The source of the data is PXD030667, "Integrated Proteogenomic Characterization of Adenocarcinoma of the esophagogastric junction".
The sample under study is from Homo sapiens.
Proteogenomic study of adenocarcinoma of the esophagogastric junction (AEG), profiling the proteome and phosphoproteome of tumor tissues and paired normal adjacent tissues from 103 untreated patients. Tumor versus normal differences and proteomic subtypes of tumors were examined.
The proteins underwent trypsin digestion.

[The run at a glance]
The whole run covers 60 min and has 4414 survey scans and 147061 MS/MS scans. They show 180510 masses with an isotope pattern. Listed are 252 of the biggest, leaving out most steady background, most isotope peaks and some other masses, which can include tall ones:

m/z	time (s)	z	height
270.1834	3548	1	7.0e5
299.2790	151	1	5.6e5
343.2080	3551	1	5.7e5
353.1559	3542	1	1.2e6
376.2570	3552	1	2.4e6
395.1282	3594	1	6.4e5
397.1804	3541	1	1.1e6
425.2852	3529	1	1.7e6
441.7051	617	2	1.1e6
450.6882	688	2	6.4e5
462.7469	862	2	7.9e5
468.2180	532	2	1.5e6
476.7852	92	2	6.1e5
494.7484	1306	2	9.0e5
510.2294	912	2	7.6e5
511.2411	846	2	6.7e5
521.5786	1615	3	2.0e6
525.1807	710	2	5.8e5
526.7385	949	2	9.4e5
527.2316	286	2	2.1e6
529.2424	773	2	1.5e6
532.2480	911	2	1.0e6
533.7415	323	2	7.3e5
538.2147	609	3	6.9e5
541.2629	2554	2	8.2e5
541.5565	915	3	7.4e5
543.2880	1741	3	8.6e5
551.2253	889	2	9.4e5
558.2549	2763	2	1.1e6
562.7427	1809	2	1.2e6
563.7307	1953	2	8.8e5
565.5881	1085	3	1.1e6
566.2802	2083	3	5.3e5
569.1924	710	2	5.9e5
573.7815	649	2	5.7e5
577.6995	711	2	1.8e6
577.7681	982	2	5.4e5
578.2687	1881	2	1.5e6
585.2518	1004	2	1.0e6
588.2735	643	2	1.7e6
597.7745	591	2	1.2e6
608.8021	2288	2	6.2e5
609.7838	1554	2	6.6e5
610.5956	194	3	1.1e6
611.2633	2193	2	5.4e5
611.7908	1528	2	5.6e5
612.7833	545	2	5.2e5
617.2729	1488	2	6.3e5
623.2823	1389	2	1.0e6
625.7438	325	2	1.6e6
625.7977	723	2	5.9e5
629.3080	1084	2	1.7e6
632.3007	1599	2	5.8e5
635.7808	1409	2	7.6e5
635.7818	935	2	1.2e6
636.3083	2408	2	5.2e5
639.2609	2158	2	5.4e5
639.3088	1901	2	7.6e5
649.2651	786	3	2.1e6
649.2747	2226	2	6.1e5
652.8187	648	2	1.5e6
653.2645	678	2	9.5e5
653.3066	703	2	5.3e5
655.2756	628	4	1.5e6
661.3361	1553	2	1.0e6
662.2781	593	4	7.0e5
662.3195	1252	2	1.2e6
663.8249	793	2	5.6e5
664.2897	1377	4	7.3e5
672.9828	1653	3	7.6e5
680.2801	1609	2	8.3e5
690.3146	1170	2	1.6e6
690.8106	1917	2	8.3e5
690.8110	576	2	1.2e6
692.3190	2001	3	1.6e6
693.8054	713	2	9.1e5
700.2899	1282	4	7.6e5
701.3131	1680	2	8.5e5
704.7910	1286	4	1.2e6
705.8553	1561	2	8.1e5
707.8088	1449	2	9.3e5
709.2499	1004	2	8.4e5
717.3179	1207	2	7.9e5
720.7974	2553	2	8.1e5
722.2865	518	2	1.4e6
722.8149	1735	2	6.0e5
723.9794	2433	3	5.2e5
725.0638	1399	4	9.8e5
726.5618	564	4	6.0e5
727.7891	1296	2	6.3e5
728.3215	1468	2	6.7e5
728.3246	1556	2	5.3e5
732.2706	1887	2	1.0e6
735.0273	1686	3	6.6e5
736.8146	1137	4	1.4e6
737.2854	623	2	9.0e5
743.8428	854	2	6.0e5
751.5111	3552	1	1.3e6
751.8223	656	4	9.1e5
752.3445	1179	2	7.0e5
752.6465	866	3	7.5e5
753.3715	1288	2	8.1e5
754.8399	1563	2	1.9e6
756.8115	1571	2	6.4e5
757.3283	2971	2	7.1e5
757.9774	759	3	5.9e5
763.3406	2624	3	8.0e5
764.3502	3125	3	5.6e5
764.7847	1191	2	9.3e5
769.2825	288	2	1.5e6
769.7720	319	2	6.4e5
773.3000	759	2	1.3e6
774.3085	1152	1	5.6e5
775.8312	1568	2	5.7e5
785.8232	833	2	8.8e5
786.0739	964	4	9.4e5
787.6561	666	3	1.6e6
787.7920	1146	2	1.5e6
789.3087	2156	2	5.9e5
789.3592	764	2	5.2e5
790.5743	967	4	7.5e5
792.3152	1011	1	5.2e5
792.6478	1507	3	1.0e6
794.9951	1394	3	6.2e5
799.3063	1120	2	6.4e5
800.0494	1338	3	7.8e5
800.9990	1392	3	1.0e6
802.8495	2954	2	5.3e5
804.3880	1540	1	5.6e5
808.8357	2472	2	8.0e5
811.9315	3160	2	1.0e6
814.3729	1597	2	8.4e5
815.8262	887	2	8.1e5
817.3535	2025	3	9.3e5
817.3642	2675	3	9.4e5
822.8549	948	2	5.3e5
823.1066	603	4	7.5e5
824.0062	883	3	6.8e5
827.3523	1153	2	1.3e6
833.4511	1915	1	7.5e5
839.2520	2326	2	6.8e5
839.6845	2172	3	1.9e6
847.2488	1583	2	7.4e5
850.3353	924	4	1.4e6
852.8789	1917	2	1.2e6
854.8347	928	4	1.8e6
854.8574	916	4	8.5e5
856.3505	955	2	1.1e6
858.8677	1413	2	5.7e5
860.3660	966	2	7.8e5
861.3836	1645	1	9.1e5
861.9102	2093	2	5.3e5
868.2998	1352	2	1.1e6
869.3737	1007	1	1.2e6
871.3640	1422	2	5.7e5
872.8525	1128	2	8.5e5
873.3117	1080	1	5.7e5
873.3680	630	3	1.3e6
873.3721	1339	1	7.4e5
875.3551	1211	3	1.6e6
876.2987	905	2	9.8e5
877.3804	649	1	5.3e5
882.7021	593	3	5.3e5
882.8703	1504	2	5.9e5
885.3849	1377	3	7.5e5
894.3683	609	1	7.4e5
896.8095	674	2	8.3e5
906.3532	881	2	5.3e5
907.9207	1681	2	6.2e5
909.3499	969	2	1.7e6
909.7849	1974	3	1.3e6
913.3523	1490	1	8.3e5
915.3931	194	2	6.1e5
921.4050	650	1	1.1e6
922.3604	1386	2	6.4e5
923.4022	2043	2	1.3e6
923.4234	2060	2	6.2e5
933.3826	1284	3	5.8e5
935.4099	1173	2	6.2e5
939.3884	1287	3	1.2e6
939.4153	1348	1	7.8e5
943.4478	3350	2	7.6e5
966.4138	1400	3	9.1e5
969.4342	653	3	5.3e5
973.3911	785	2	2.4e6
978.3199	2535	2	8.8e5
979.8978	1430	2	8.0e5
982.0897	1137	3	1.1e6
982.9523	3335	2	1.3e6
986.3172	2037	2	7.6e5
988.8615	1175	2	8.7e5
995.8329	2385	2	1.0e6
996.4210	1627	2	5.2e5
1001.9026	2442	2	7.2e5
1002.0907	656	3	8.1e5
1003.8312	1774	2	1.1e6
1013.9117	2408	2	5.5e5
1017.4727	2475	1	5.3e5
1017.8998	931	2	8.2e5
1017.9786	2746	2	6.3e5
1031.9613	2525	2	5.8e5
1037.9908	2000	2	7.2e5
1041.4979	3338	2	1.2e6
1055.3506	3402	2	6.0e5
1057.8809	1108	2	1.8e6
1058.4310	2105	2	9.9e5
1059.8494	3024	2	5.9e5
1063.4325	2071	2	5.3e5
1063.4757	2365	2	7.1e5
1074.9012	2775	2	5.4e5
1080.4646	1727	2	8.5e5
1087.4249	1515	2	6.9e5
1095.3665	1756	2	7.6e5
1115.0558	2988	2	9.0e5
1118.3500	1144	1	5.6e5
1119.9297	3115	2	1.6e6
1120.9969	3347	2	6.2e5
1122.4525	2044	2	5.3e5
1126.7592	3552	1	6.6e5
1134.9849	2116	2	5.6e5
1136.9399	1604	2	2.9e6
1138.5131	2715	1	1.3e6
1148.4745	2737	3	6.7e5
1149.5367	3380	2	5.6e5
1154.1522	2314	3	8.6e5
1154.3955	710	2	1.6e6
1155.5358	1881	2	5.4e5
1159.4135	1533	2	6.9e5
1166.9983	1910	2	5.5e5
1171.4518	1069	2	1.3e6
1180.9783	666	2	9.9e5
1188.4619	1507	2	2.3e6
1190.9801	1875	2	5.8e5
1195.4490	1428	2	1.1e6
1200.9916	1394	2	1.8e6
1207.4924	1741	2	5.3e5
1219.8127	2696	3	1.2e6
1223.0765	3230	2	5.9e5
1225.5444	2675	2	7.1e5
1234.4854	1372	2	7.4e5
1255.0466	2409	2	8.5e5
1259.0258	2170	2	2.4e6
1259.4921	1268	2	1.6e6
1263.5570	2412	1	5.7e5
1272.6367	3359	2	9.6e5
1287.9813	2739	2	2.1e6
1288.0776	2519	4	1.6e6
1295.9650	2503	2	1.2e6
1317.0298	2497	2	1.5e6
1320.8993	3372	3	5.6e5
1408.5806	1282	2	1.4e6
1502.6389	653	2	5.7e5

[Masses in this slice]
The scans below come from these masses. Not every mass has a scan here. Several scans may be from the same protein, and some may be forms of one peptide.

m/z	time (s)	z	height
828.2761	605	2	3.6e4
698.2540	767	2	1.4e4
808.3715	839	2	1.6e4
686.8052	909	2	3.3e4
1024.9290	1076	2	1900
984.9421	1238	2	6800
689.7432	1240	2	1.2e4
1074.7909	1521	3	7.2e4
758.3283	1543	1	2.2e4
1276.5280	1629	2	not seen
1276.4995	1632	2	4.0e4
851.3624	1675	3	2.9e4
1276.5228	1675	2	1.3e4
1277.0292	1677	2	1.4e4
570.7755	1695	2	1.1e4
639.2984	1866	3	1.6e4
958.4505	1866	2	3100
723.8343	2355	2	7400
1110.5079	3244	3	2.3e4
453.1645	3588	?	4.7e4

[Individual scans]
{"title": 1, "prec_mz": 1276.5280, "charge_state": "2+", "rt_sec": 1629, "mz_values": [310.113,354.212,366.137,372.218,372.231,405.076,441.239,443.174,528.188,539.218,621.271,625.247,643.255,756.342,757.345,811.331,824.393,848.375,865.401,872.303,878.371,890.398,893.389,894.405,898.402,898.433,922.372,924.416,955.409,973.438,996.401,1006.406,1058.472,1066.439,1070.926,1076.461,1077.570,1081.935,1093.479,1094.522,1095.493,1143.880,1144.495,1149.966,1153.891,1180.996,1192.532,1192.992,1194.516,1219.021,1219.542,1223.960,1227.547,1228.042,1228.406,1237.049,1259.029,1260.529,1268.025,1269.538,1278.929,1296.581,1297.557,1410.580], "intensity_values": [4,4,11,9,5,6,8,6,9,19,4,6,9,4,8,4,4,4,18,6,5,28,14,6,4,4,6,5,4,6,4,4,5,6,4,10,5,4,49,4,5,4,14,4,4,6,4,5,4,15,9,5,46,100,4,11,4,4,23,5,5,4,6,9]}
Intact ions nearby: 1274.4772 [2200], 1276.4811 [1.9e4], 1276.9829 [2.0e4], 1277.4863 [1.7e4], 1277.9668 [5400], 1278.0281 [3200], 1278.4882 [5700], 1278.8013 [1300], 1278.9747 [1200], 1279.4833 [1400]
Peak identities: y3 +PQK = 372.218 | y4 +S(+79.97) = 539.218 | y7 +GSQ = 811.331 | y9 +GQ = 996.401 | y17++ = 955.409 | b6 = 643.255 | b7 +L = 756.342 | b8 +H = 893.389 | y3-H2O = 354.212 | y4-H3PO4 = 441.239 | y8-NH3 = 922.372 | y9-H3PO4 = 898.433 | b6-H2O = 625.247 | b20-H2O++ = 1081.935 | a8 = 865.401 | precursor-H3PO4++ = 1227.547 | precursor-NH3++ = 1268.025 | int(HGD) = 310.113 | int(PSEE) = 443.174 | precursor-H3PO4++ isotope = 1228.042
Best candidate: APSEEELHGDQTDFGQGSQS(+79.97)PQK
Conf.: 90%
Other possibilities: n/a

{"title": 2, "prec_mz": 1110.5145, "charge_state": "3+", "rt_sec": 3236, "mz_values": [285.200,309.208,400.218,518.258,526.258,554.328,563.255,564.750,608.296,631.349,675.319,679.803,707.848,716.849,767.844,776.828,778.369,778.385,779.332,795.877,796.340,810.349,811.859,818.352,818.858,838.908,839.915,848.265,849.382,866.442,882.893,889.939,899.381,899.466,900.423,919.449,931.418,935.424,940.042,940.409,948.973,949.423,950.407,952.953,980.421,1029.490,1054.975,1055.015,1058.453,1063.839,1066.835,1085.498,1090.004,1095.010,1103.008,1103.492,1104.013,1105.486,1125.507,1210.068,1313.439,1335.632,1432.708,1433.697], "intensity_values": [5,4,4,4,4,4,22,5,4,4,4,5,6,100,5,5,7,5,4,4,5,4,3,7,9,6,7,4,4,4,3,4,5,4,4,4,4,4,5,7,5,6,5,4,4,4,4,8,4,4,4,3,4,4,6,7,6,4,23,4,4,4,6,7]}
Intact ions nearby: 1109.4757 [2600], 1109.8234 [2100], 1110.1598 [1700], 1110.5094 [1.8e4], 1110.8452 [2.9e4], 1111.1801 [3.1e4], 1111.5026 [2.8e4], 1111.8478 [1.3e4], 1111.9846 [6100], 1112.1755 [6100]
Peak identities: y9 = 931.418 | y11 +PP = 1125.507 | y11++ = 563.255 | y13 +PL = 1335.632 | y14 +P = 1432.708 | y14++ = 716.849 | y16++ +PF = 838.908 | b5 = 400.218 | b18++ = 949.423 | b21++ +PPL = 1103.008 | y14-H2O++ = 707.848 | b7-H2O = 608.296 | b16-H3PO4++ = 778.369 | b16-H2O++ = 818.352 | b18-H3PO4++ = 900.423 | b18-H2O++ = 940.409 | b19-H3PO4++ = 948.973 | b16-H2O++ isotope = 818.858
Best candidate: VGGVSPEEHPAPEVST(+79.97)PFPPLPPEPEGGGEEK
Conf.: 25%
Other possibilities: VGGVSPEEHPAPEVS(+79.97)TPFPPLPPEPEGGGEEK - 25%; VGGVS(+79.97)PEEHPAPEVSTPFPPLPPEPEGGGEEK - 5%; another sequence or form - 45%

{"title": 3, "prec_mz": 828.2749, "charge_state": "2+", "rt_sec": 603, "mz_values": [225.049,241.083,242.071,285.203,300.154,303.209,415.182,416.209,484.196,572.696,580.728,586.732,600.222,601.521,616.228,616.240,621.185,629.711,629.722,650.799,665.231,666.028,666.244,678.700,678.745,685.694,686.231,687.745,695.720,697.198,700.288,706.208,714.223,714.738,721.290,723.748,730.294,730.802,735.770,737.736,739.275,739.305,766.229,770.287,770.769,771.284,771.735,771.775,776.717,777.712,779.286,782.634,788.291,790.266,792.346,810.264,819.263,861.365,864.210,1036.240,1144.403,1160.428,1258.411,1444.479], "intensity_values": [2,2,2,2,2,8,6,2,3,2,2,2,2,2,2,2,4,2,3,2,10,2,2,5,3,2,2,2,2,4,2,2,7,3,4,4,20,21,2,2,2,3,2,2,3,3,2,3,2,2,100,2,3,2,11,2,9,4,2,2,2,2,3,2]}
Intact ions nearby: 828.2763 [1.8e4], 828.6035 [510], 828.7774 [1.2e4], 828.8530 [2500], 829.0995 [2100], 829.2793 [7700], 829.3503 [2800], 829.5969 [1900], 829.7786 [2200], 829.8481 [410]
Peak identities: y2 +KR = 303.209 | y7 = 792.346 | y10++ +S(+79.97)DS(+79.97) = 621.185 | y11++ +D = 678.700 | y12++ +A = 714.223 | y13++ +D = 771.735 | b3 +LDA = 300.154 | b4 +D = 415.182 | b6 +S(+79.97)D = 697.198 | b7 +S(+79.97) = 864.210 | b9 +GD = 1036.240 | y2-H2O = 285.203 | y8-H3PO4 = 861.365 | y11-H3PO4 = 1258.411 | y11-H3PO4++ = 629.711 | y12-H3PO4++ = 665.231 | y13-H3PO4 = 1444.479 | b5-H3PO4 = 484.196 | b7-H3PO4 = 766.229 | precursor-H3PO4++ = 779.286 | precursor-H2O++ = 819.263
Best candidate: LDADS(+79.97)DS(+79.97)GDDSDKR
Conf.: 98%
Other possibilities: n/a

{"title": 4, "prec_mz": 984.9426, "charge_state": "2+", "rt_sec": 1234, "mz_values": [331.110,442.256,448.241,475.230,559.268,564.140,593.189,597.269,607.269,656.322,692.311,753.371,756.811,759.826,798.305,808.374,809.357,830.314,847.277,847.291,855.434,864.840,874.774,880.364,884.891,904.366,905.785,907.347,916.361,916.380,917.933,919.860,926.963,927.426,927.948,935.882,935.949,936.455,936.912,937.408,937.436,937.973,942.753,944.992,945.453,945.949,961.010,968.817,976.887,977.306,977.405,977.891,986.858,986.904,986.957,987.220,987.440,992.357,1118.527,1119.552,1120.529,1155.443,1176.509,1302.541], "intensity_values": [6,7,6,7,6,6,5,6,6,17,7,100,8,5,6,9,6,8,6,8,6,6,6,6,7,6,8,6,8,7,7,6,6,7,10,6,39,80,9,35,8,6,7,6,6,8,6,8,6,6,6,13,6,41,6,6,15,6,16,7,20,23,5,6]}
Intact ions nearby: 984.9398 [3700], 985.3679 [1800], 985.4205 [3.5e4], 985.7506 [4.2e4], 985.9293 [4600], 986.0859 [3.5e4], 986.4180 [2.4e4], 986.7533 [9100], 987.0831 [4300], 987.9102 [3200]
Peak identities: y5 = 559.268 | y6 +P = 656.322 | y7 +P = 753.371 | y14++ = 808.374 | b6 = 597.269 | y8-H2O = 916.380 | b11-H3PO4 = 1118.527 | precursor-H3PO4++ = 935.949 | int(PPPEGE) = 607.269 | precursor-H3PO4++ isotope = 936.455
Best candidate: (-17.03)-QGANSRPVNQT(+79.97)PPPEGEK
Conf.: 75%
Other possibilities: (-17.03)-QGANS(+79.97)RPVNQTPPPEGEK - 15%

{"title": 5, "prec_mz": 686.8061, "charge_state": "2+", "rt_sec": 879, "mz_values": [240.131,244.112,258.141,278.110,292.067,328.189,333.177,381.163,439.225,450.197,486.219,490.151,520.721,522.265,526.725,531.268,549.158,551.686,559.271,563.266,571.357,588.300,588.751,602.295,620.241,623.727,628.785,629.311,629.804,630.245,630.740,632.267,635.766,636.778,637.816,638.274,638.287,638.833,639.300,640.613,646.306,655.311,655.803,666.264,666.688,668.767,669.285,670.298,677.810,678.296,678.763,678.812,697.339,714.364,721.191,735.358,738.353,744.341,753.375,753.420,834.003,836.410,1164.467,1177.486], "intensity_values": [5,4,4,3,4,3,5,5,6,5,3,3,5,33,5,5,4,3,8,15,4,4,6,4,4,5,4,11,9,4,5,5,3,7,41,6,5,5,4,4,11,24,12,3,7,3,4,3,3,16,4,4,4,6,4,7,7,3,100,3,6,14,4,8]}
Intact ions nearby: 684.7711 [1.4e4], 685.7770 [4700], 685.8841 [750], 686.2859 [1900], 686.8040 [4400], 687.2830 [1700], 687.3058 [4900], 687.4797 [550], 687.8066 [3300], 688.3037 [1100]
Peak identities: y3 +GEK = 333.177 | y5 +PE = 559.271 | y7 +PP = 753.375 | y10++ +NQT(+79.97) = 588.751 | y11++ +V = 638.287 | b4 = 439.225 | b5 +T(+79.97) = 620.241 | y2-H2O = 258.141 | y6-NH3 = 639.300 | y7-H2O = 735.358 | y8-H3PO4 = 836.410 | b5-H3PO4 = 522.265 | precursor-H3PO4++ = 637.816 | precursor-H2O++ = 677.810 | precursor-NH3++ = 678.296
Best candidate: PVNQT(+79.97)PPPEGEK
Conf.: 99%
Other possibilities: n/a

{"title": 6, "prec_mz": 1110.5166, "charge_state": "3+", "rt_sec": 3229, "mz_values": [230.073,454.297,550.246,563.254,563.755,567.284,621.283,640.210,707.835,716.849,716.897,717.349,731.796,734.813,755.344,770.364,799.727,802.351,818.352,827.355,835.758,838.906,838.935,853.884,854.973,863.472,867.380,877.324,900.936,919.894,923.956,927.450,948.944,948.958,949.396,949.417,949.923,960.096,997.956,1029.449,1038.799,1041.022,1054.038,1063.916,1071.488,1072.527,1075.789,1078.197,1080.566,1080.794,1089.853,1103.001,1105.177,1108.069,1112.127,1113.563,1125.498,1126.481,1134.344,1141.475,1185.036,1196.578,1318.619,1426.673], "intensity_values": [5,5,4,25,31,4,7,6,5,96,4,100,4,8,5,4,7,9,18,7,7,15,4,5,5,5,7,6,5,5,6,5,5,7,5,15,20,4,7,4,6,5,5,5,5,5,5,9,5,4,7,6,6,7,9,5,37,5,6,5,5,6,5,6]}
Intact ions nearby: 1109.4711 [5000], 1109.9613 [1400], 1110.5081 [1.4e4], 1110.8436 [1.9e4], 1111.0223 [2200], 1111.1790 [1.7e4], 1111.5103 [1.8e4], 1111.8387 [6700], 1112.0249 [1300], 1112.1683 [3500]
Peak identities: y8 = 802.351 | y11 +PPE = 1125.498 | y11++ = 563.254 | y14++ +PPL = 716.849 | y16++ +PF = 838.906 | b16++ = 827.355 | b18++ +PF = 949.417 | b21++ +PPL = 1103.001 | y13-NH3 = 1318.619 | y14-H2O++ = 707.835 | b16-H2O++ = 818.352 | b19-H3PO4++ = 948.958 | int(PPEPE) = 550.246 | y11++ isotope = 563.755 | y14++ isotope = 717.349 | b18++ isotope = 949.923
Best candidate: VGGVS(+79.97)PEEHPAPEVSTPFPPLPPEPEGGGEEK
Conf.: 35%
Other possibilities: VGGVSPEEHPAPEVS(+79.97)TPFPPLPPEPEGGGEEK - 15%; VGGVSPEEHPAPEVST(+79.97)PFPPLPPEPEGGGEEK - 15%; another sequence or form - 35%

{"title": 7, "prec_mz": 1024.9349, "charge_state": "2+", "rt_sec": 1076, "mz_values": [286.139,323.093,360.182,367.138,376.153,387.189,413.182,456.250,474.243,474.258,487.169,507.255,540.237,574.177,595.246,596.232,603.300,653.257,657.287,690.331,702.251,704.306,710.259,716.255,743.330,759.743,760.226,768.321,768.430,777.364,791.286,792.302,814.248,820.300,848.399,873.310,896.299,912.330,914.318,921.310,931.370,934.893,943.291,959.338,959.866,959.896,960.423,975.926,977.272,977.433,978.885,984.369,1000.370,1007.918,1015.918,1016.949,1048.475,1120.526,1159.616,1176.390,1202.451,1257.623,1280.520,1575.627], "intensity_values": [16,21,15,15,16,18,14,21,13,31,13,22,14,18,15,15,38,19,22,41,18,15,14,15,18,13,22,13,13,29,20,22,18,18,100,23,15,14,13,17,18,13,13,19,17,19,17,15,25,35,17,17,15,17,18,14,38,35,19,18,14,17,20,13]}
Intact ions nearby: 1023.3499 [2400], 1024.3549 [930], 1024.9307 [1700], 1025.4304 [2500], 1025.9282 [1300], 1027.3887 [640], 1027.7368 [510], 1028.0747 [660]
Peak identities: y4 = 474.258 | y5 +E = 603.300 | y6 +S = 690.331 | y7 +S = 777.364 | y8 +A = 848.399 | y9 +E = 977.433 | y10 +A = 1048.475 | b16 = 1575.627 | y3-NH3 = 360.182 | y4-H2O = 456.250 | y9-NH3 = 960.423 | y19-NH3++ = 959.866 | b9-H2O = 912.330 | b10-NH3 = 984.369 | precursor-H2O++ = 1015.918
Best candidate: LQDGGDNDDAAEASSEPTEK
Conf.: 90%
Other possibilities: n/a

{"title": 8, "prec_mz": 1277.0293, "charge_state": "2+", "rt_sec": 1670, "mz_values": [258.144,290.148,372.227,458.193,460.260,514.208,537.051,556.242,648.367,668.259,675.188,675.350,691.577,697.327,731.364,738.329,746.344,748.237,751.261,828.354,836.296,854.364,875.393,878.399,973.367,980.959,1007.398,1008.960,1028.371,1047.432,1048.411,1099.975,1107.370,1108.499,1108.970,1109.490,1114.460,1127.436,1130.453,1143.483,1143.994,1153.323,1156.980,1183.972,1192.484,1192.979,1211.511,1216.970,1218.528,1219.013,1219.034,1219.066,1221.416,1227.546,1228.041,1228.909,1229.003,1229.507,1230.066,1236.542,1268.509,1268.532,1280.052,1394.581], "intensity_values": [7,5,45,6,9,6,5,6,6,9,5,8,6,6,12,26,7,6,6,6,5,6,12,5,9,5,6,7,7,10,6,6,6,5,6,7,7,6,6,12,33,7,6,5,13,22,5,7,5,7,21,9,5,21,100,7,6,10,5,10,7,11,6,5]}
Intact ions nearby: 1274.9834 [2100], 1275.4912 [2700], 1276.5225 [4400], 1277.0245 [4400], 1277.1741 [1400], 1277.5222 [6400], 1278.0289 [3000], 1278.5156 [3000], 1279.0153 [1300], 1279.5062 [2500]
Peak identities: y3 +PQK = 372.227 | y7 = 731.364 | y20++ = 1108.970 | y21++ +S(+79.97) = 1192.484 | b7 = 836.296 | b8 +H = 973.367 | y2-NH3 = 258.144 | y20-H2O++ = 1099.975 | y21-H3PO4++ = 1143.483 | y21-NH3++ = 1183.972 | b7-H3PO4 = 738.329 | b8-H3PO4 = 875.393 | b10-H3PO4 = 1047.432 | b21-H2O++ = 1130.453 | precursor-H3PO4++ = 1227.546 | y21-H3PO4++ isotope = 1143.994 | y21++ isotope = 1192.979 | precursor-H3PO4++ isotope = 1228.041
Best candidate: APS(+79.97)EEELHGDQTDFGQGSQSPQK picked at isotope +1
Conf.: 70%
Other possibilities: APSEEELHGDQT(+79.97)DFGQGSQSPQK picked at isotope +1 - 10%; another sequence or form - 20%

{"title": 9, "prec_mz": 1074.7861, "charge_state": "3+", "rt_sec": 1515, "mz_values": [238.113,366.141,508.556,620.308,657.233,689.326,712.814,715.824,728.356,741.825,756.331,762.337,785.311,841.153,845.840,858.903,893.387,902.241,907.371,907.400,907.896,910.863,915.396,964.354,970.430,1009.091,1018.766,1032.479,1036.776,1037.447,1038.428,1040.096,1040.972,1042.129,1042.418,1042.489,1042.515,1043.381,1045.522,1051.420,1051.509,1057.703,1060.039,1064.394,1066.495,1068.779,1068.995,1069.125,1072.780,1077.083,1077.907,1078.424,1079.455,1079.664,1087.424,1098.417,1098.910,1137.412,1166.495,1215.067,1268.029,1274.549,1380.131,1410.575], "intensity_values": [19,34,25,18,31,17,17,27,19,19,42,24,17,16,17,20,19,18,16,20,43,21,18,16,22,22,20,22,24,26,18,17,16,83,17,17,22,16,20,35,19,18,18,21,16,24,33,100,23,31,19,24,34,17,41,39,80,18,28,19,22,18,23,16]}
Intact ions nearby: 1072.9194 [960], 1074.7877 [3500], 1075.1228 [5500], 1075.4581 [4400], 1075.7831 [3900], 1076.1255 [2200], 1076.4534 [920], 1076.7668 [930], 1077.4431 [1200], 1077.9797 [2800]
Against scan 1, the neutral mass is about 670.30 Da heavier. The peaks in common include that scan's b7 and b8. Shifted by that mass: that scan's y3 to 1042.515 (y8 here).
Peak identities: y5 = 689.326 | y8 +PQK = 1042.515 | y11++ +SQS(+79.97) = 712.814 | y15++ = 907.400 | y18++ +QTD = 1079.455 | b7 = 756.331 | b8 +H = 893.387 | y10-H3PO4++ = 620.308 | y24-H2O++ = 1410.575 | b3-H2O = 238.113 | precursor-H3PO4+++ = 1042.129 | precursor-H2O+++ = 1068.779 | precursor-NH3+++ = 1069.125 | y15++ isotope = 907.896
Best candidate: APSEEELHGDQTDFGQGSQS(+79.97)PQKQEEQR
Conf.: 75%
Other possibilities: APSEEELHGDQTDFGQGS(+79.97)QSPQKQEEQR - 10%

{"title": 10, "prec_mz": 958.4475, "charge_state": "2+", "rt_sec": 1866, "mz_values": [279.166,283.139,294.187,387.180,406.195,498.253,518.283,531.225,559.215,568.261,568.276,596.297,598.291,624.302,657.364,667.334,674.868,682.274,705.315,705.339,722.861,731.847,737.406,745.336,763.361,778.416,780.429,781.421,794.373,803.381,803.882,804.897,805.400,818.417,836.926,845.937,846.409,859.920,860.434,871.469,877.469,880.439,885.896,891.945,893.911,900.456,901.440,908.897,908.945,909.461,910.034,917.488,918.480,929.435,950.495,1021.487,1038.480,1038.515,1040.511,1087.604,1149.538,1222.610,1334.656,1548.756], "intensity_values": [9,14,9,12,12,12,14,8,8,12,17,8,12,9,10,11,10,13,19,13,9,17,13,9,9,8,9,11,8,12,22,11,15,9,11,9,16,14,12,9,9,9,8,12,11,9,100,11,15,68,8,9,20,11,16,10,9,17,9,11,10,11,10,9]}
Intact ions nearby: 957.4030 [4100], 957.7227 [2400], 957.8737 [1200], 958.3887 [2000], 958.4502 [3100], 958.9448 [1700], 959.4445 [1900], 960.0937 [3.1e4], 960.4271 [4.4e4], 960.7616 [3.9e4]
Peak identities: y4 = 568.261 | y5 +H = 705.315 | y7 +PV = 901.440 | y8 +H = 1038.515 | y10 +AL = 1222.610 | y3-H2O = 387.180 | y8-NH3 = 1021.487 | y11-NH3 = 1334.656 | y12-NH3++ = 731.847 | y13-H3PO4 = 1548.756 | y14-H3PO4++ = 803.381 | y15-H3PO4++ = 859.920 | b6-H3PO4 = 596.297 | b7-H3PO4 = 667.334 | b8-H3PO4 = 780.429 | b9-H3PO4 = 917.488 | precursor-H3PO4++ = 909.461 | int(HYEE) = 559.215 | y14-H3PO4++ isotope = 803.882
Best candidate: VLGS(+79.97)QEALHPVHYEEK
Conf.: 99%
Other possibilities: n/a

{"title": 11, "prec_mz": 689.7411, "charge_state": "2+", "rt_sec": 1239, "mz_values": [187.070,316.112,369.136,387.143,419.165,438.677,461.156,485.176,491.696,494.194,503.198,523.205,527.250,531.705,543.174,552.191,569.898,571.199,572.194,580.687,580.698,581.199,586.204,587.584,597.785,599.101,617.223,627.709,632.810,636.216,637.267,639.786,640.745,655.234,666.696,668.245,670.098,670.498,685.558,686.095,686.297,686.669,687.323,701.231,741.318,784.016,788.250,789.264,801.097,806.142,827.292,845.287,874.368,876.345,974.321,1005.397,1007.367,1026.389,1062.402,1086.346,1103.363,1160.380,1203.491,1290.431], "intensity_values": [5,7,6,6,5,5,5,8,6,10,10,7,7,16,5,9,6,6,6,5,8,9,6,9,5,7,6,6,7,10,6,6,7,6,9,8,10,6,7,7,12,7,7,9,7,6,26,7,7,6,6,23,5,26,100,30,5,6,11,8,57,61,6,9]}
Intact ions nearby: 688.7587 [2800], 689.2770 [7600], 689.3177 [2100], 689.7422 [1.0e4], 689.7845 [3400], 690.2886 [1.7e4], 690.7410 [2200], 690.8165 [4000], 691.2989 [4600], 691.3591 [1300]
Peak identities: b5 = 586.204 | b6 +D = 701.231 | b7 +S = 788.250 | b8 +G = 845.287 | b9 +E = 974.321 | b10 +E = 1103.363 | b10++ = 552.191 | b11 +G = 1160.380 | b11++ = 580.698 | b9-H3PO4 = 876.345 | b9-H3PO4++ = 438.677 | b10-H3PO4 = 1005.397 | b10-NH3 = 1086.346 | b10-H3PO4++ = 503.198 | b10-H2O++ = 543.174 | b11-H3PO4 = 1062.402 | b11-H3PO4++ = 531.705 | b11-NH3++ = 572.194 | b12-H2O++ = 636.216 | precursor-H3PO4++ = 640.745 | int(GE) = 187.070 | int(GEE) = 316.112 | b11++ isotope = 581.199
Best candidate: (-17.03)-QAS(+79.97)VHDSGEEGEA
Conf.: 98%
Other possibilities: n/a

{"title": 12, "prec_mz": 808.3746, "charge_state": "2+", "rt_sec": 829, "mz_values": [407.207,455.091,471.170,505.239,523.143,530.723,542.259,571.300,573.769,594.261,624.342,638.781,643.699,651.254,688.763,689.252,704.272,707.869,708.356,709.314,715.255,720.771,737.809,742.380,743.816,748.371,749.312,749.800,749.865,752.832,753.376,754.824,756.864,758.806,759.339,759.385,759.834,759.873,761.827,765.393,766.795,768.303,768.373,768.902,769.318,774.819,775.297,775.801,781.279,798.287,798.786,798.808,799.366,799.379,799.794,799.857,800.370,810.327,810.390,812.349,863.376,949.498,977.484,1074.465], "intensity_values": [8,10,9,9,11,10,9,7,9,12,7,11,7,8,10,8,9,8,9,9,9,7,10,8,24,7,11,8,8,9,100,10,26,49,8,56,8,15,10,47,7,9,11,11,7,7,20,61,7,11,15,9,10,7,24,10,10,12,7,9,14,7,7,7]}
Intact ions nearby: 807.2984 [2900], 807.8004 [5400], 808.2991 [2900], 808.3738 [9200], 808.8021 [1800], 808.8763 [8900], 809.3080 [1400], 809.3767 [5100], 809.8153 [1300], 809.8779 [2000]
Peak identities: y7 = 753.376 | b7 = 863.376 | b7-H3PO4 = 765.393 | precursor-H3PO4++ = 759.385 | precursor-H2O++ = 799.366 | precursor-NH3++ = 799.857
Best candidate: SRPVNQT(+79.97)PPPEGEK
Conf.: 20%
Other possibilities: S(+79.97)RPVNQTPPPEGEK - 20%; another sequence or form - 60%

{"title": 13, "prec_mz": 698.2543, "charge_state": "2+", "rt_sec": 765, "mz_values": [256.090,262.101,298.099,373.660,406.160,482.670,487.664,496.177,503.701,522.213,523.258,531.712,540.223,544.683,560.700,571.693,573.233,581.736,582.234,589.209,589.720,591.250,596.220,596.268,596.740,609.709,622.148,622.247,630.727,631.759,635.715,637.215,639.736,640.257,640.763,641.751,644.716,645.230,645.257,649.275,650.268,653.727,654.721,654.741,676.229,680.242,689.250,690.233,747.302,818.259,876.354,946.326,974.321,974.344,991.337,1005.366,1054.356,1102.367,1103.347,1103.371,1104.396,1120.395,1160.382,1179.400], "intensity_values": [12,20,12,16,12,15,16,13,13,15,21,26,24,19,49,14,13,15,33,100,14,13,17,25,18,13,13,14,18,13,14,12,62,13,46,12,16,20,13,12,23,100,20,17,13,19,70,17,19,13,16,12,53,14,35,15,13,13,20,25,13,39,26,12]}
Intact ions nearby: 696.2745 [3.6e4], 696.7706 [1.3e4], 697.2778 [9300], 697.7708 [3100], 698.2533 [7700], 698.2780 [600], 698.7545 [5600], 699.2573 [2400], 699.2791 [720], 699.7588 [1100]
Compared with scan 11, the neutral mass is about 17.03 Da heavier. Moved by the same mass, divided by the ion's charge: scan 11's b9 to 991.337, b10 to 1120.395, b10++ to 560.700, b11++ to 589.209.
Peak identities: b5 = 523.258 | b9 = 991.337 | b9++ = 496.177 | b10 +E = 1120.395 | b10++ = 560.700 | b11++ +G = 589.209 | b12++ +E = 653.727 | b9-NH3 = 974.321 | b9-NH3++ = 487.664 | b10-H2O = 1102.367 | b10-NH3 = 1103.371 | b11-NH3 = 1160.382 | b11-H3PO4++ = 540.223 | b12-H2O++ = 644.716 | b12-NH3++ = 645.230 | precursor-H3PO4++ = 649.275 | precursor-H2O++ = 689.250
Best candidate: QASVHDS(+79.97)GEEGEA
Conf.: 80%
Other possibilities: QAS(+79.97)VHDSGEEGEA - 10%

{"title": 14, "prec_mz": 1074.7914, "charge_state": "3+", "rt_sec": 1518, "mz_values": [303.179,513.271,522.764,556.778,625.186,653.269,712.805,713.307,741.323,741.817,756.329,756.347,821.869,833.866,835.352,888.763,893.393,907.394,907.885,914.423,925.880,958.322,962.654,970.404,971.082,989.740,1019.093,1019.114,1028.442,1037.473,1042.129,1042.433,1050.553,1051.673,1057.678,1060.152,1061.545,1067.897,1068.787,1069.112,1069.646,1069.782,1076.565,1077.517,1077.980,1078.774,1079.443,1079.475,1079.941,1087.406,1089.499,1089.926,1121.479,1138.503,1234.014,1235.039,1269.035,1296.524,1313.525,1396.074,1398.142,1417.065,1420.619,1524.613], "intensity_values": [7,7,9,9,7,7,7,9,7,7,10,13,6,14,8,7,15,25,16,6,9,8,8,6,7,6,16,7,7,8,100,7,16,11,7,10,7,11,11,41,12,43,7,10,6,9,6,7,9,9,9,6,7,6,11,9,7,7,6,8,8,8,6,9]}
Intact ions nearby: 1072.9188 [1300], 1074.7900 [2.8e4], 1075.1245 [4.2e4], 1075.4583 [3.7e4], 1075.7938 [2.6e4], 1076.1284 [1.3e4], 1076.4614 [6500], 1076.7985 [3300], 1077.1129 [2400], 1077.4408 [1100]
Peak identities: y2 +QR = 303.179 | y11++ = 712.805 | y12++ +G = 741.323 | y14++ +GQ = 833.866 | y15++ +F = 907.394 | y18++ +QTD = 1079.475 | y21++ +HGD = 1234.014 | b7 = 756.347 | b8 +H = 893.393 | b25++ = 1396.074 | b27++ +EQ = 1524.613 | precursor-H3PO4+++ = 1042.129 | precursor-H2O+++ = 1068.787 | precursor-NH3+++ = 1069.112 | y11++ isotope = 713.307
Best candidate: APSEEELHGDQTDFGQGSQS(+79.97)PQKQEEQR
Conf.: 75%
Other possibilities: APSEEELHGDQTDFGQGS(+79.97)QSPQKQEEQR - 15%

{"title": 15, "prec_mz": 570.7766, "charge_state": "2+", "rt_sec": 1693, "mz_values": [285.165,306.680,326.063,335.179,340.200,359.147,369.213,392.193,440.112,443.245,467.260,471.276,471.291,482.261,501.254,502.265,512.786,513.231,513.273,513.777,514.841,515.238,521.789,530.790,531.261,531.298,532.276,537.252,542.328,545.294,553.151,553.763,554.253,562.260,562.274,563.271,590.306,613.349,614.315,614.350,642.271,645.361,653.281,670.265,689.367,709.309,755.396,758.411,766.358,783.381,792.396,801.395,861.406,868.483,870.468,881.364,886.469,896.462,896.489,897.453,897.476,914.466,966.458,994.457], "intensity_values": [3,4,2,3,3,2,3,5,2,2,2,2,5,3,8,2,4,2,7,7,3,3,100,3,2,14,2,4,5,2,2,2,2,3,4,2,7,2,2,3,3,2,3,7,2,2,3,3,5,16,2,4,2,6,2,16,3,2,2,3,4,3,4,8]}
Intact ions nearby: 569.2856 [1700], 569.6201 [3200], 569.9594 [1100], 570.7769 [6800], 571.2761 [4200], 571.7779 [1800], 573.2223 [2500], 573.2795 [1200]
Peak identities: y4 = 471.291 | y5 +A = 542.328 | b2 +RQ = 285.165 | b5 +FS(+79.97)A = 670.265 | b7 +PN = 881.364 | y7-H3PO4 = 758.411 | y8-H3PO4 = 886.469 | b4-H3PO4 = 501.254 | b6-H3PO4++ = 335.179 | b7-H3PO4 = 783.381 | b7-H3PO4++ = 392.193 | b8-H3PO4 = 896.462 | a5 = 642.271 | precursor-H3PO4++ = 521.789
Best candidate: RQFS(+79.97)APNLK
Conf.: 99%
Other possibilities: n/a

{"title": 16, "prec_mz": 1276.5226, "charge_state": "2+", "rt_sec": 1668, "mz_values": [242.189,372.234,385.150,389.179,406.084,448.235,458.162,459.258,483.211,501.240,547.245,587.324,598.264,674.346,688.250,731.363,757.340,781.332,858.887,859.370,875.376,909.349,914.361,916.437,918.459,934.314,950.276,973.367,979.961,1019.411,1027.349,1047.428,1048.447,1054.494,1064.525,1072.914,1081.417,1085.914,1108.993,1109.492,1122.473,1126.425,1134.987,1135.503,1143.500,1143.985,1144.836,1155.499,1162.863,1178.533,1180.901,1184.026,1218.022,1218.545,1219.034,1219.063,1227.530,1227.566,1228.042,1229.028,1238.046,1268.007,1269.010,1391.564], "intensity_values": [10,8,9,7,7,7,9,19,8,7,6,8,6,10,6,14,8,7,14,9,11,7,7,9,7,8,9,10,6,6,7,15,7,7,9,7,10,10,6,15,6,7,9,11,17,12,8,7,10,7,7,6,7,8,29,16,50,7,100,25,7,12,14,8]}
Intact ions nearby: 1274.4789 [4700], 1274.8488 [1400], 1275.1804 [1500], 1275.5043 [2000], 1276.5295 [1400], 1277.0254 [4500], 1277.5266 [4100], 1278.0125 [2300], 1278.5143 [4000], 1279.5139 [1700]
Peak identities: y4 = 459.258 | y5 +Q = 587.324 | y6 +S = 674.346 | y7 +G = 731.363 | y9 +GQ = 916.437 | y11 +DF = 1178.533 | y16++ = 858.887 | y18++ +EL = 979.961 | y20++ +EE = 1108.993 | b8 = 973.367 | b19++ = 1047.428 | y15-H2O++ = 781.332 | y21-H3PO4++ = 1143.500 | b8-H3PO4 = 875.376 | b13-H3PO4 = 1391.564 | precursor-H3PO4++ = 1227.530 | precursor-NH3++ = 1268.007 | y20++ isotope = 1109.492 | precursor-H3PO4++ isotope = 1228.042
Best candidate: APS(+79.97)EEELHGDQTDFGQGSQSPQK
Conf.: 99%
Other possibilities: n/a

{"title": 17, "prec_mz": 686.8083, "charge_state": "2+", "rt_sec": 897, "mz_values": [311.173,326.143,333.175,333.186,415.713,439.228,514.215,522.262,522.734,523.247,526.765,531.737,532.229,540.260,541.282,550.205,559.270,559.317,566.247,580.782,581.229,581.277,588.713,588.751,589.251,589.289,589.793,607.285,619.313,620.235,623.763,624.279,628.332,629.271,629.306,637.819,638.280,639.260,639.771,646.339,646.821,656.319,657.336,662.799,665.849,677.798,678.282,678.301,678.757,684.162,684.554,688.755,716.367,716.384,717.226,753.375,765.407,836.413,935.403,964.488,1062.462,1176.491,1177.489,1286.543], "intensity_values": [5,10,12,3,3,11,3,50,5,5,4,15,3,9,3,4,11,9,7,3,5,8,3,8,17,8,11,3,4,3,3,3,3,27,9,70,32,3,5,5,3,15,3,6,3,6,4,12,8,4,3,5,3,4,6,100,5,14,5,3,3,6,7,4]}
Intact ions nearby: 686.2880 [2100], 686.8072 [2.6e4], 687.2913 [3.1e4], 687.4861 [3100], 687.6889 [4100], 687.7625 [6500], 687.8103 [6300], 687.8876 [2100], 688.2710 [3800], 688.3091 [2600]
The same precursor as scan 5 and at about the same time. The peaks in common include that scan's b4, b5, y3, y5, y7, y10++ and y11++.
Peak identities: y3 +GEK = 333.175 | y5 +PE = 559.270 | y6 +P = 656.319 | y7 +P = 753.375 | y9 +QT(+79.97) = 1062.462 | y9++ = 531.737 | y10 +N = 1176.491 | y10++ = 588.751 | y11++ +V = 638.280 | b3 +PVN = 311.173 | b4 +Q = 439.228 | b5 +T(+79.97) = 620.235 | y8-H3PO4 = 836.413 | y9-H3PO4 = 964.488 | y11-H3PO4++ = 589.289 | y11-H2O++ = 629.271 | b5-H3PO4 = 522.262 | b6-H3PO4 = 619.313 | b7-H3PO4 = 716.367 | precursor-H3PO4++ = 637.819 | precursor-H2O++ = 677.798 | precursor-NH3++ = 678.301 | y11-H3PO4++ isotope = 589.793 | y10 isotope = 1177.489
Best candidate: PVNQT(+79.97)PPPEGEK
Conf.: 99%
Other possibilities: n/a

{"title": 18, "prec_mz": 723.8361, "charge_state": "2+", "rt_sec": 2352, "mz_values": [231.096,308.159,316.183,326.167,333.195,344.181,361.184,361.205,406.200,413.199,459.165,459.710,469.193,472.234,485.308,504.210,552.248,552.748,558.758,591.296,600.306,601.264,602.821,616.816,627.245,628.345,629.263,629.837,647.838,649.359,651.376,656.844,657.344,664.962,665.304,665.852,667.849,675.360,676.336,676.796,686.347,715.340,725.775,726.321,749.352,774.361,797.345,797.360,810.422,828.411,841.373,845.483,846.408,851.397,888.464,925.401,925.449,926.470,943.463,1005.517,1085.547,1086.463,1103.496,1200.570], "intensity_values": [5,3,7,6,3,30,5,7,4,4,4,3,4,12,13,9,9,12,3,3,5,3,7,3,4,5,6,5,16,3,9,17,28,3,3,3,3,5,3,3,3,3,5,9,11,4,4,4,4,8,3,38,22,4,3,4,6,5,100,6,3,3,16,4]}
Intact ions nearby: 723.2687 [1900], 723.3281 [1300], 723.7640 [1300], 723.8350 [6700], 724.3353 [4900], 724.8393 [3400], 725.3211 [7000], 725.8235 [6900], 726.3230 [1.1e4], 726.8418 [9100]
Peak identities: y5 = 485.308 | y7 +PS(+79.97) = 749.352 | y8 +P = 846.408 | y9 +P = 943.463 | y9++ = 472.234 | y10 +C(+57.02) = 1103.496 | y10++ = 552.248 | b2 +(+42.01)-ST = 231.096 | b3 +L = 344.181 | b4 +C(+57.02) = 504.210 | b5 +P = 601.264 | y7-H3PO4 = 651.376 | y9-H3PO4 = 845.483 | y9-H2O = 925.449 | y10-H3PO4 = 1005.517 | y10-NH3 = 1086.463 | b3-H2O = 326.167 | a3 = 316.183 | int(PPPS(+79.97)) = 459.165 | int(PPS(+79.97)PAV) = 629.263 | y10++ isotope = 552.748
Best candidate: (+42.01)-STLC(+57.02)PPPS(+79.97)PAVAK
Conf.: 99%
Other possibilities: n/a

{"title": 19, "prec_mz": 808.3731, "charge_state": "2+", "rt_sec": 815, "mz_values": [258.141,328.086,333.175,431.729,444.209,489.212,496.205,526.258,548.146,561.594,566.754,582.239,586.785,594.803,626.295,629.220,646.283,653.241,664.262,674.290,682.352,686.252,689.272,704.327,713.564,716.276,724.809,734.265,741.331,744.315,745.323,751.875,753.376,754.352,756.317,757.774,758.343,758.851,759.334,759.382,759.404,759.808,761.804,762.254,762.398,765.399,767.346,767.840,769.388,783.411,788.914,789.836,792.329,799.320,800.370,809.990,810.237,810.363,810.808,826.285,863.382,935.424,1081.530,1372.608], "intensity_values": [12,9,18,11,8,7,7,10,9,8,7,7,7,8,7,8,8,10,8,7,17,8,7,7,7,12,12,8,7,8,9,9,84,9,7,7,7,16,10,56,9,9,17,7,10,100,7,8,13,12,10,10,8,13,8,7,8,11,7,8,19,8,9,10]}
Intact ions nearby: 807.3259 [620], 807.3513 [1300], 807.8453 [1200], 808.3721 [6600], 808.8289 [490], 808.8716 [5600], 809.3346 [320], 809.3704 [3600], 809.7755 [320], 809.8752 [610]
Against scan 17, this peptide measures about 243.13 Da heavier. The peaks in common include that scan's y3 and y7. Moved by the same mass: that scan's b4 to 682.352 (b6 here), b5 to 863.382 (b7 here).
Peak identities: y3 +GEK = 333.175 | y7 = 753.376 | y12 = 1372.608 | b6 = 682.352 | b7 +T(+79.97) = 863.382 | y2-H2O = 258.141 | y4-H2O = 444.209 | b7-H3PO4 = 765.399 | b8-H3PO4++ = 431.729 | precursor-H3PO4++ = 759.382
Best candidate: SRPVNQT(+79.97)PPPEGEK
Conf.: 80%
Other possibilities: another sequence or form - 20%

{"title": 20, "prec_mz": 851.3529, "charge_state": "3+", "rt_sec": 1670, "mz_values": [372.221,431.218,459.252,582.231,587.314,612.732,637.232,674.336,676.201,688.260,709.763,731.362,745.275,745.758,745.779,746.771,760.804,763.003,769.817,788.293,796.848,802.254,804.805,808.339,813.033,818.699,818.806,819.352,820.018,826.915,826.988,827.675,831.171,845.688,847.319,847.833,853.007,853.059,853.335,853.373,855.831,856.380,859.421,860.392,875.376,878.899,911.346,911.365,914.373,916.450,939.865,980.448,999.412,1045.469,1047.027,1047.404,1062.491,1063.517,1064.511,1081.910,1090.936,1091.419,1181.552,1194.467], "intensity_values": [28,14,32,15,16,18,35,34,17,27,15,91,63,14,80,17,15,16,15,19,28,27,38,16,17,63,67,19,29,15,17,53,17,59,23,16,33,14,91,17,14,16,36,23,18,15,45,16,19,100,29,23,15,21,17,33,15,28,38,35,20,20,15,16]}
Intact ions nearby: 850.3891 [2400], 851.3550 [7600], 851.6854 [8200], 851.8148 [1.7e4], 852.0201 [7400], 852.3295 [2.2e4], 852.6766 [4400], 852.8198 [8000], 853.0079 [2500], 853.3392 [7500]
Same neutral mass as scan 16, at another charge and at about the same time. Shared peaks include that scan's b19++, y4, y5, y6, y7 and y9.
Peak identities: y3 +PQK = 372.221 | y4 +S = 459.252 | y5 +Q = 587.314 | y6 +S = 674.336 | y7 +G = 731.362 | y8 +Q = 859.421 | y9 +G = 916.450 | y10 +F = 1063.517 | y22+++ = 827.675 | b11++ = 637.232 | b13++ +TD = 745.275 | b14++ +F = 818.806 | b15++ +G = 847.319 | b16++ +Q = 911.346 | b17++ +G = 939.865 | b19++ +SQ = 1047.404 | b20++ +S = 1090.936 | b8-H3PO4 = 875.376 | b14-H3PO4++ = 769.817 | b20-H2O++ = 1081.910 | b22-H2O++ = 1194.467 | precursor-H3PO4+++ = 818.699 | precursor-NH3+++ = 845.688 | b13++ isotope = 745.779
Best candidate: APS(+79.97)EEELHGDQTDFGQGSQSPQK
Conf.: 70%
Other possibilities: APSEEELHGDQT(+79.97)DFGQGSQSPQK - 20%

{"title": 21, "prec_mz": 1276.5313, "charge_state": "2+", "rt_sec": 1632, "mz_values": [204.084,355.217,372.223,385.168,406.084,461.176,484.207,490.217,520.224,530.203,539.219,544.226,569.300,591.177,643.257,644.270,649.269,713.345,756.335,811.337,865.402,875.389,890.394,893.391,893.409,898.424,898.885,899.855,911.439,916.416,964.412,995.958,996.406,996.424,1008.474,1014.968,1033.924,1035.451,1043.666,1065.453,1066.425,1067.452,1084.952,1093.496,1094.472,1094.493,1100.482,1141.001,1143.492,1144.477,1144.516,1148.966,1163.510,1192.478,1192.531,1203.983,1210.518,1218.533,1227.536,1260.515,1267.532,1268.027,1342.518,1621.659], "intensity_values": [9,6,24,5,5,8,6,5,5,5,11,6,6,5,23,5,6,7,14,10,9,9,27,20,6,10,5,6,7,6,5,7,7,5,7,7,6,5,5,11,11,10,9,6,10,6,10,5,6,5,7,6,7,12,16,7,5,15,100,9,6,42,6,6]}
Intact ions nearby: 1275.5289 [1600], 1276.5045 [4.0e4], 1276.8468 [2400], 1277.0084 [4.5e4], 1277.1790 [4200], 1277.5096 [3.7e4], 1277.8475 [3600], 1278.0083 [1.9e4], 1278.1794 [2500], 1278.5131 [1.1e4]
Same precursor as scan 1 and at about the same time. Shared peaks include scan 1's b6, b7, b8, y3, y4, y7 and y9.
Peak identities: y3 +PQK = 372.223 | y4 +S(+79.97) = 539.219 | y7 +GSQ = 811.337 | y9 +GQ = 996.406 | y10 +F = 1143.492 | y20++ = 1148.966 | y21++ +S = 1192.478 | b4 = 385.168 | b6 +EE = 643.257 | b7 +L = 756.335 | b8 +H = 893.409 | b10 +GD = 1065.453 | y5-H3PO4 = 569.300 | y5-H2O = 649.269 | y7-H3PO4 = 713.345 | y9-H3PO4 = 898.424 | y12-NH3 = 1342.518 | y19-H3PO4++ = 1035.451 | b8-H2O = 875.389 | a8 = 865.402 | precursor-H3PO4++ = 1227.536 | precursor-H2O++ = 1267.532 | precursor-NH3++ = 1268.027
Best candidate: APSEEELHGDQTDFGQGSQS(+79.97)PQK
Conf.: 98%
Other possibilities: n/a

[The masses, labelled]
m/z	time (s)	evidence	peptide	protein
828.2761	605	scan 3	LDADS(+79.97)DS(+79.97)GDDSDKR	KIF1B
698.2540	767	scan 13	QASVHDS(+79.97)GEEGEA (site uncertain)	SSH3
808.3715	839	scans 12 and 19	SRPVNQT(+79.97)PPPEGEK (uncertain)	NGFR, if the peptide is right
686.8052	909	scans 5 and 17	PVNQT(+79.97)PPPEGEK	NGFR
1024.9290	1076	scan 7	LQDGGDNDDAAEASSEPTEK	SSH3
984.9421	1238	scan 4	(-17.03)-QGANSRPVNQT(+79.97)PPPEGEK (site uncertain)	NGFR
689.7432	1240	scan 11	(-17.03)-QAS(+79.97)VHDSGEEGEA	SSH3
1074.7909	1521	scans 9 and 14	APSEEELHGDQTDFGQGSQS(+79.97)PQKQEEQR (site uncertain)	SSH3
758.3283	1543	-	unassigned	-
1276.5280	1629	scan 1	APSEEELHGDQTDFGQGSQS(+79.97)PQK	SSH3
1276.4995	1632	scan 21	APSEEELHGDQTDFGQGSQS(+79.97)PQK	SSH3
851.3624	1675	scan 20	APS(+79.97)EEELHGDQTDFGQGSQSPQK (site uncertain)	SSH3
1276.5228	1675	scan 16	APS(+79.97)EEELHGDQTDFGQGSQSPQK	SSH3
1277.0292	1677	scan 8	APS(+79.97)EEELHGDQTDFGQGSQSPQK picked at isotope +1 (uncertain)	SSH3, if the peptide is right
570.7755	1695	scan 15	RQFS(+79.97)APNLK	KIF1B
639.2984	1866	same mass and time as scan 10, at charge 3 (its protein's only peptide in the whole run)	VLGS(+79.97)QEALHPVHYEEK	MAOA (rests on one peptide)
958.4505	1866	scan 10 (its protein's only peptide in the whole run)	VLGS(+79.97)QEALHPVHYEEK	MAOA (rests on one peptide)
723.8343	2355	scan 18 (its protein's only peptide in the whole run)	(+42.01)-STLC(+57.02)PPPS(+79.97)PAVAK	C9orf72 (rests on one peptide)
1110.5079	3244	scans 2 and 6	VGGVS(+79.97)PEEHPAPEVSTPFPPLPPEPEGGGEEK (only a guess)	SSH3, if the peptide is right
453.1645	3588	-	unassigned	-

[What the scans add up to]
- Scans 1, 7, 9, 11, 13, 14, 16, 20 and 21: 4 peptides of Protein phosphatase Slingshot homolog 3 (SSH3, Q8TE77). These scans cover residues 48-95 and 647-659 of its 659 residues. Scans 2, 6 and 8 may belong here too.
- Scans 3 and 15: 2 peptides of Isoform 3 of Kinesin-like protein KIF1B (KIF1B, O60333-3). These scans cover residues 659-672 and 1138-1146 of its 1153 residues.
- Scans 4, 5 and 17: 2 peptides of Tumor necrosis factor receptor superfamily member 16 (NGFR, P08138). These scans cover residues 283-300 of its 427 residues. Scans 12 and 19 may belong here too.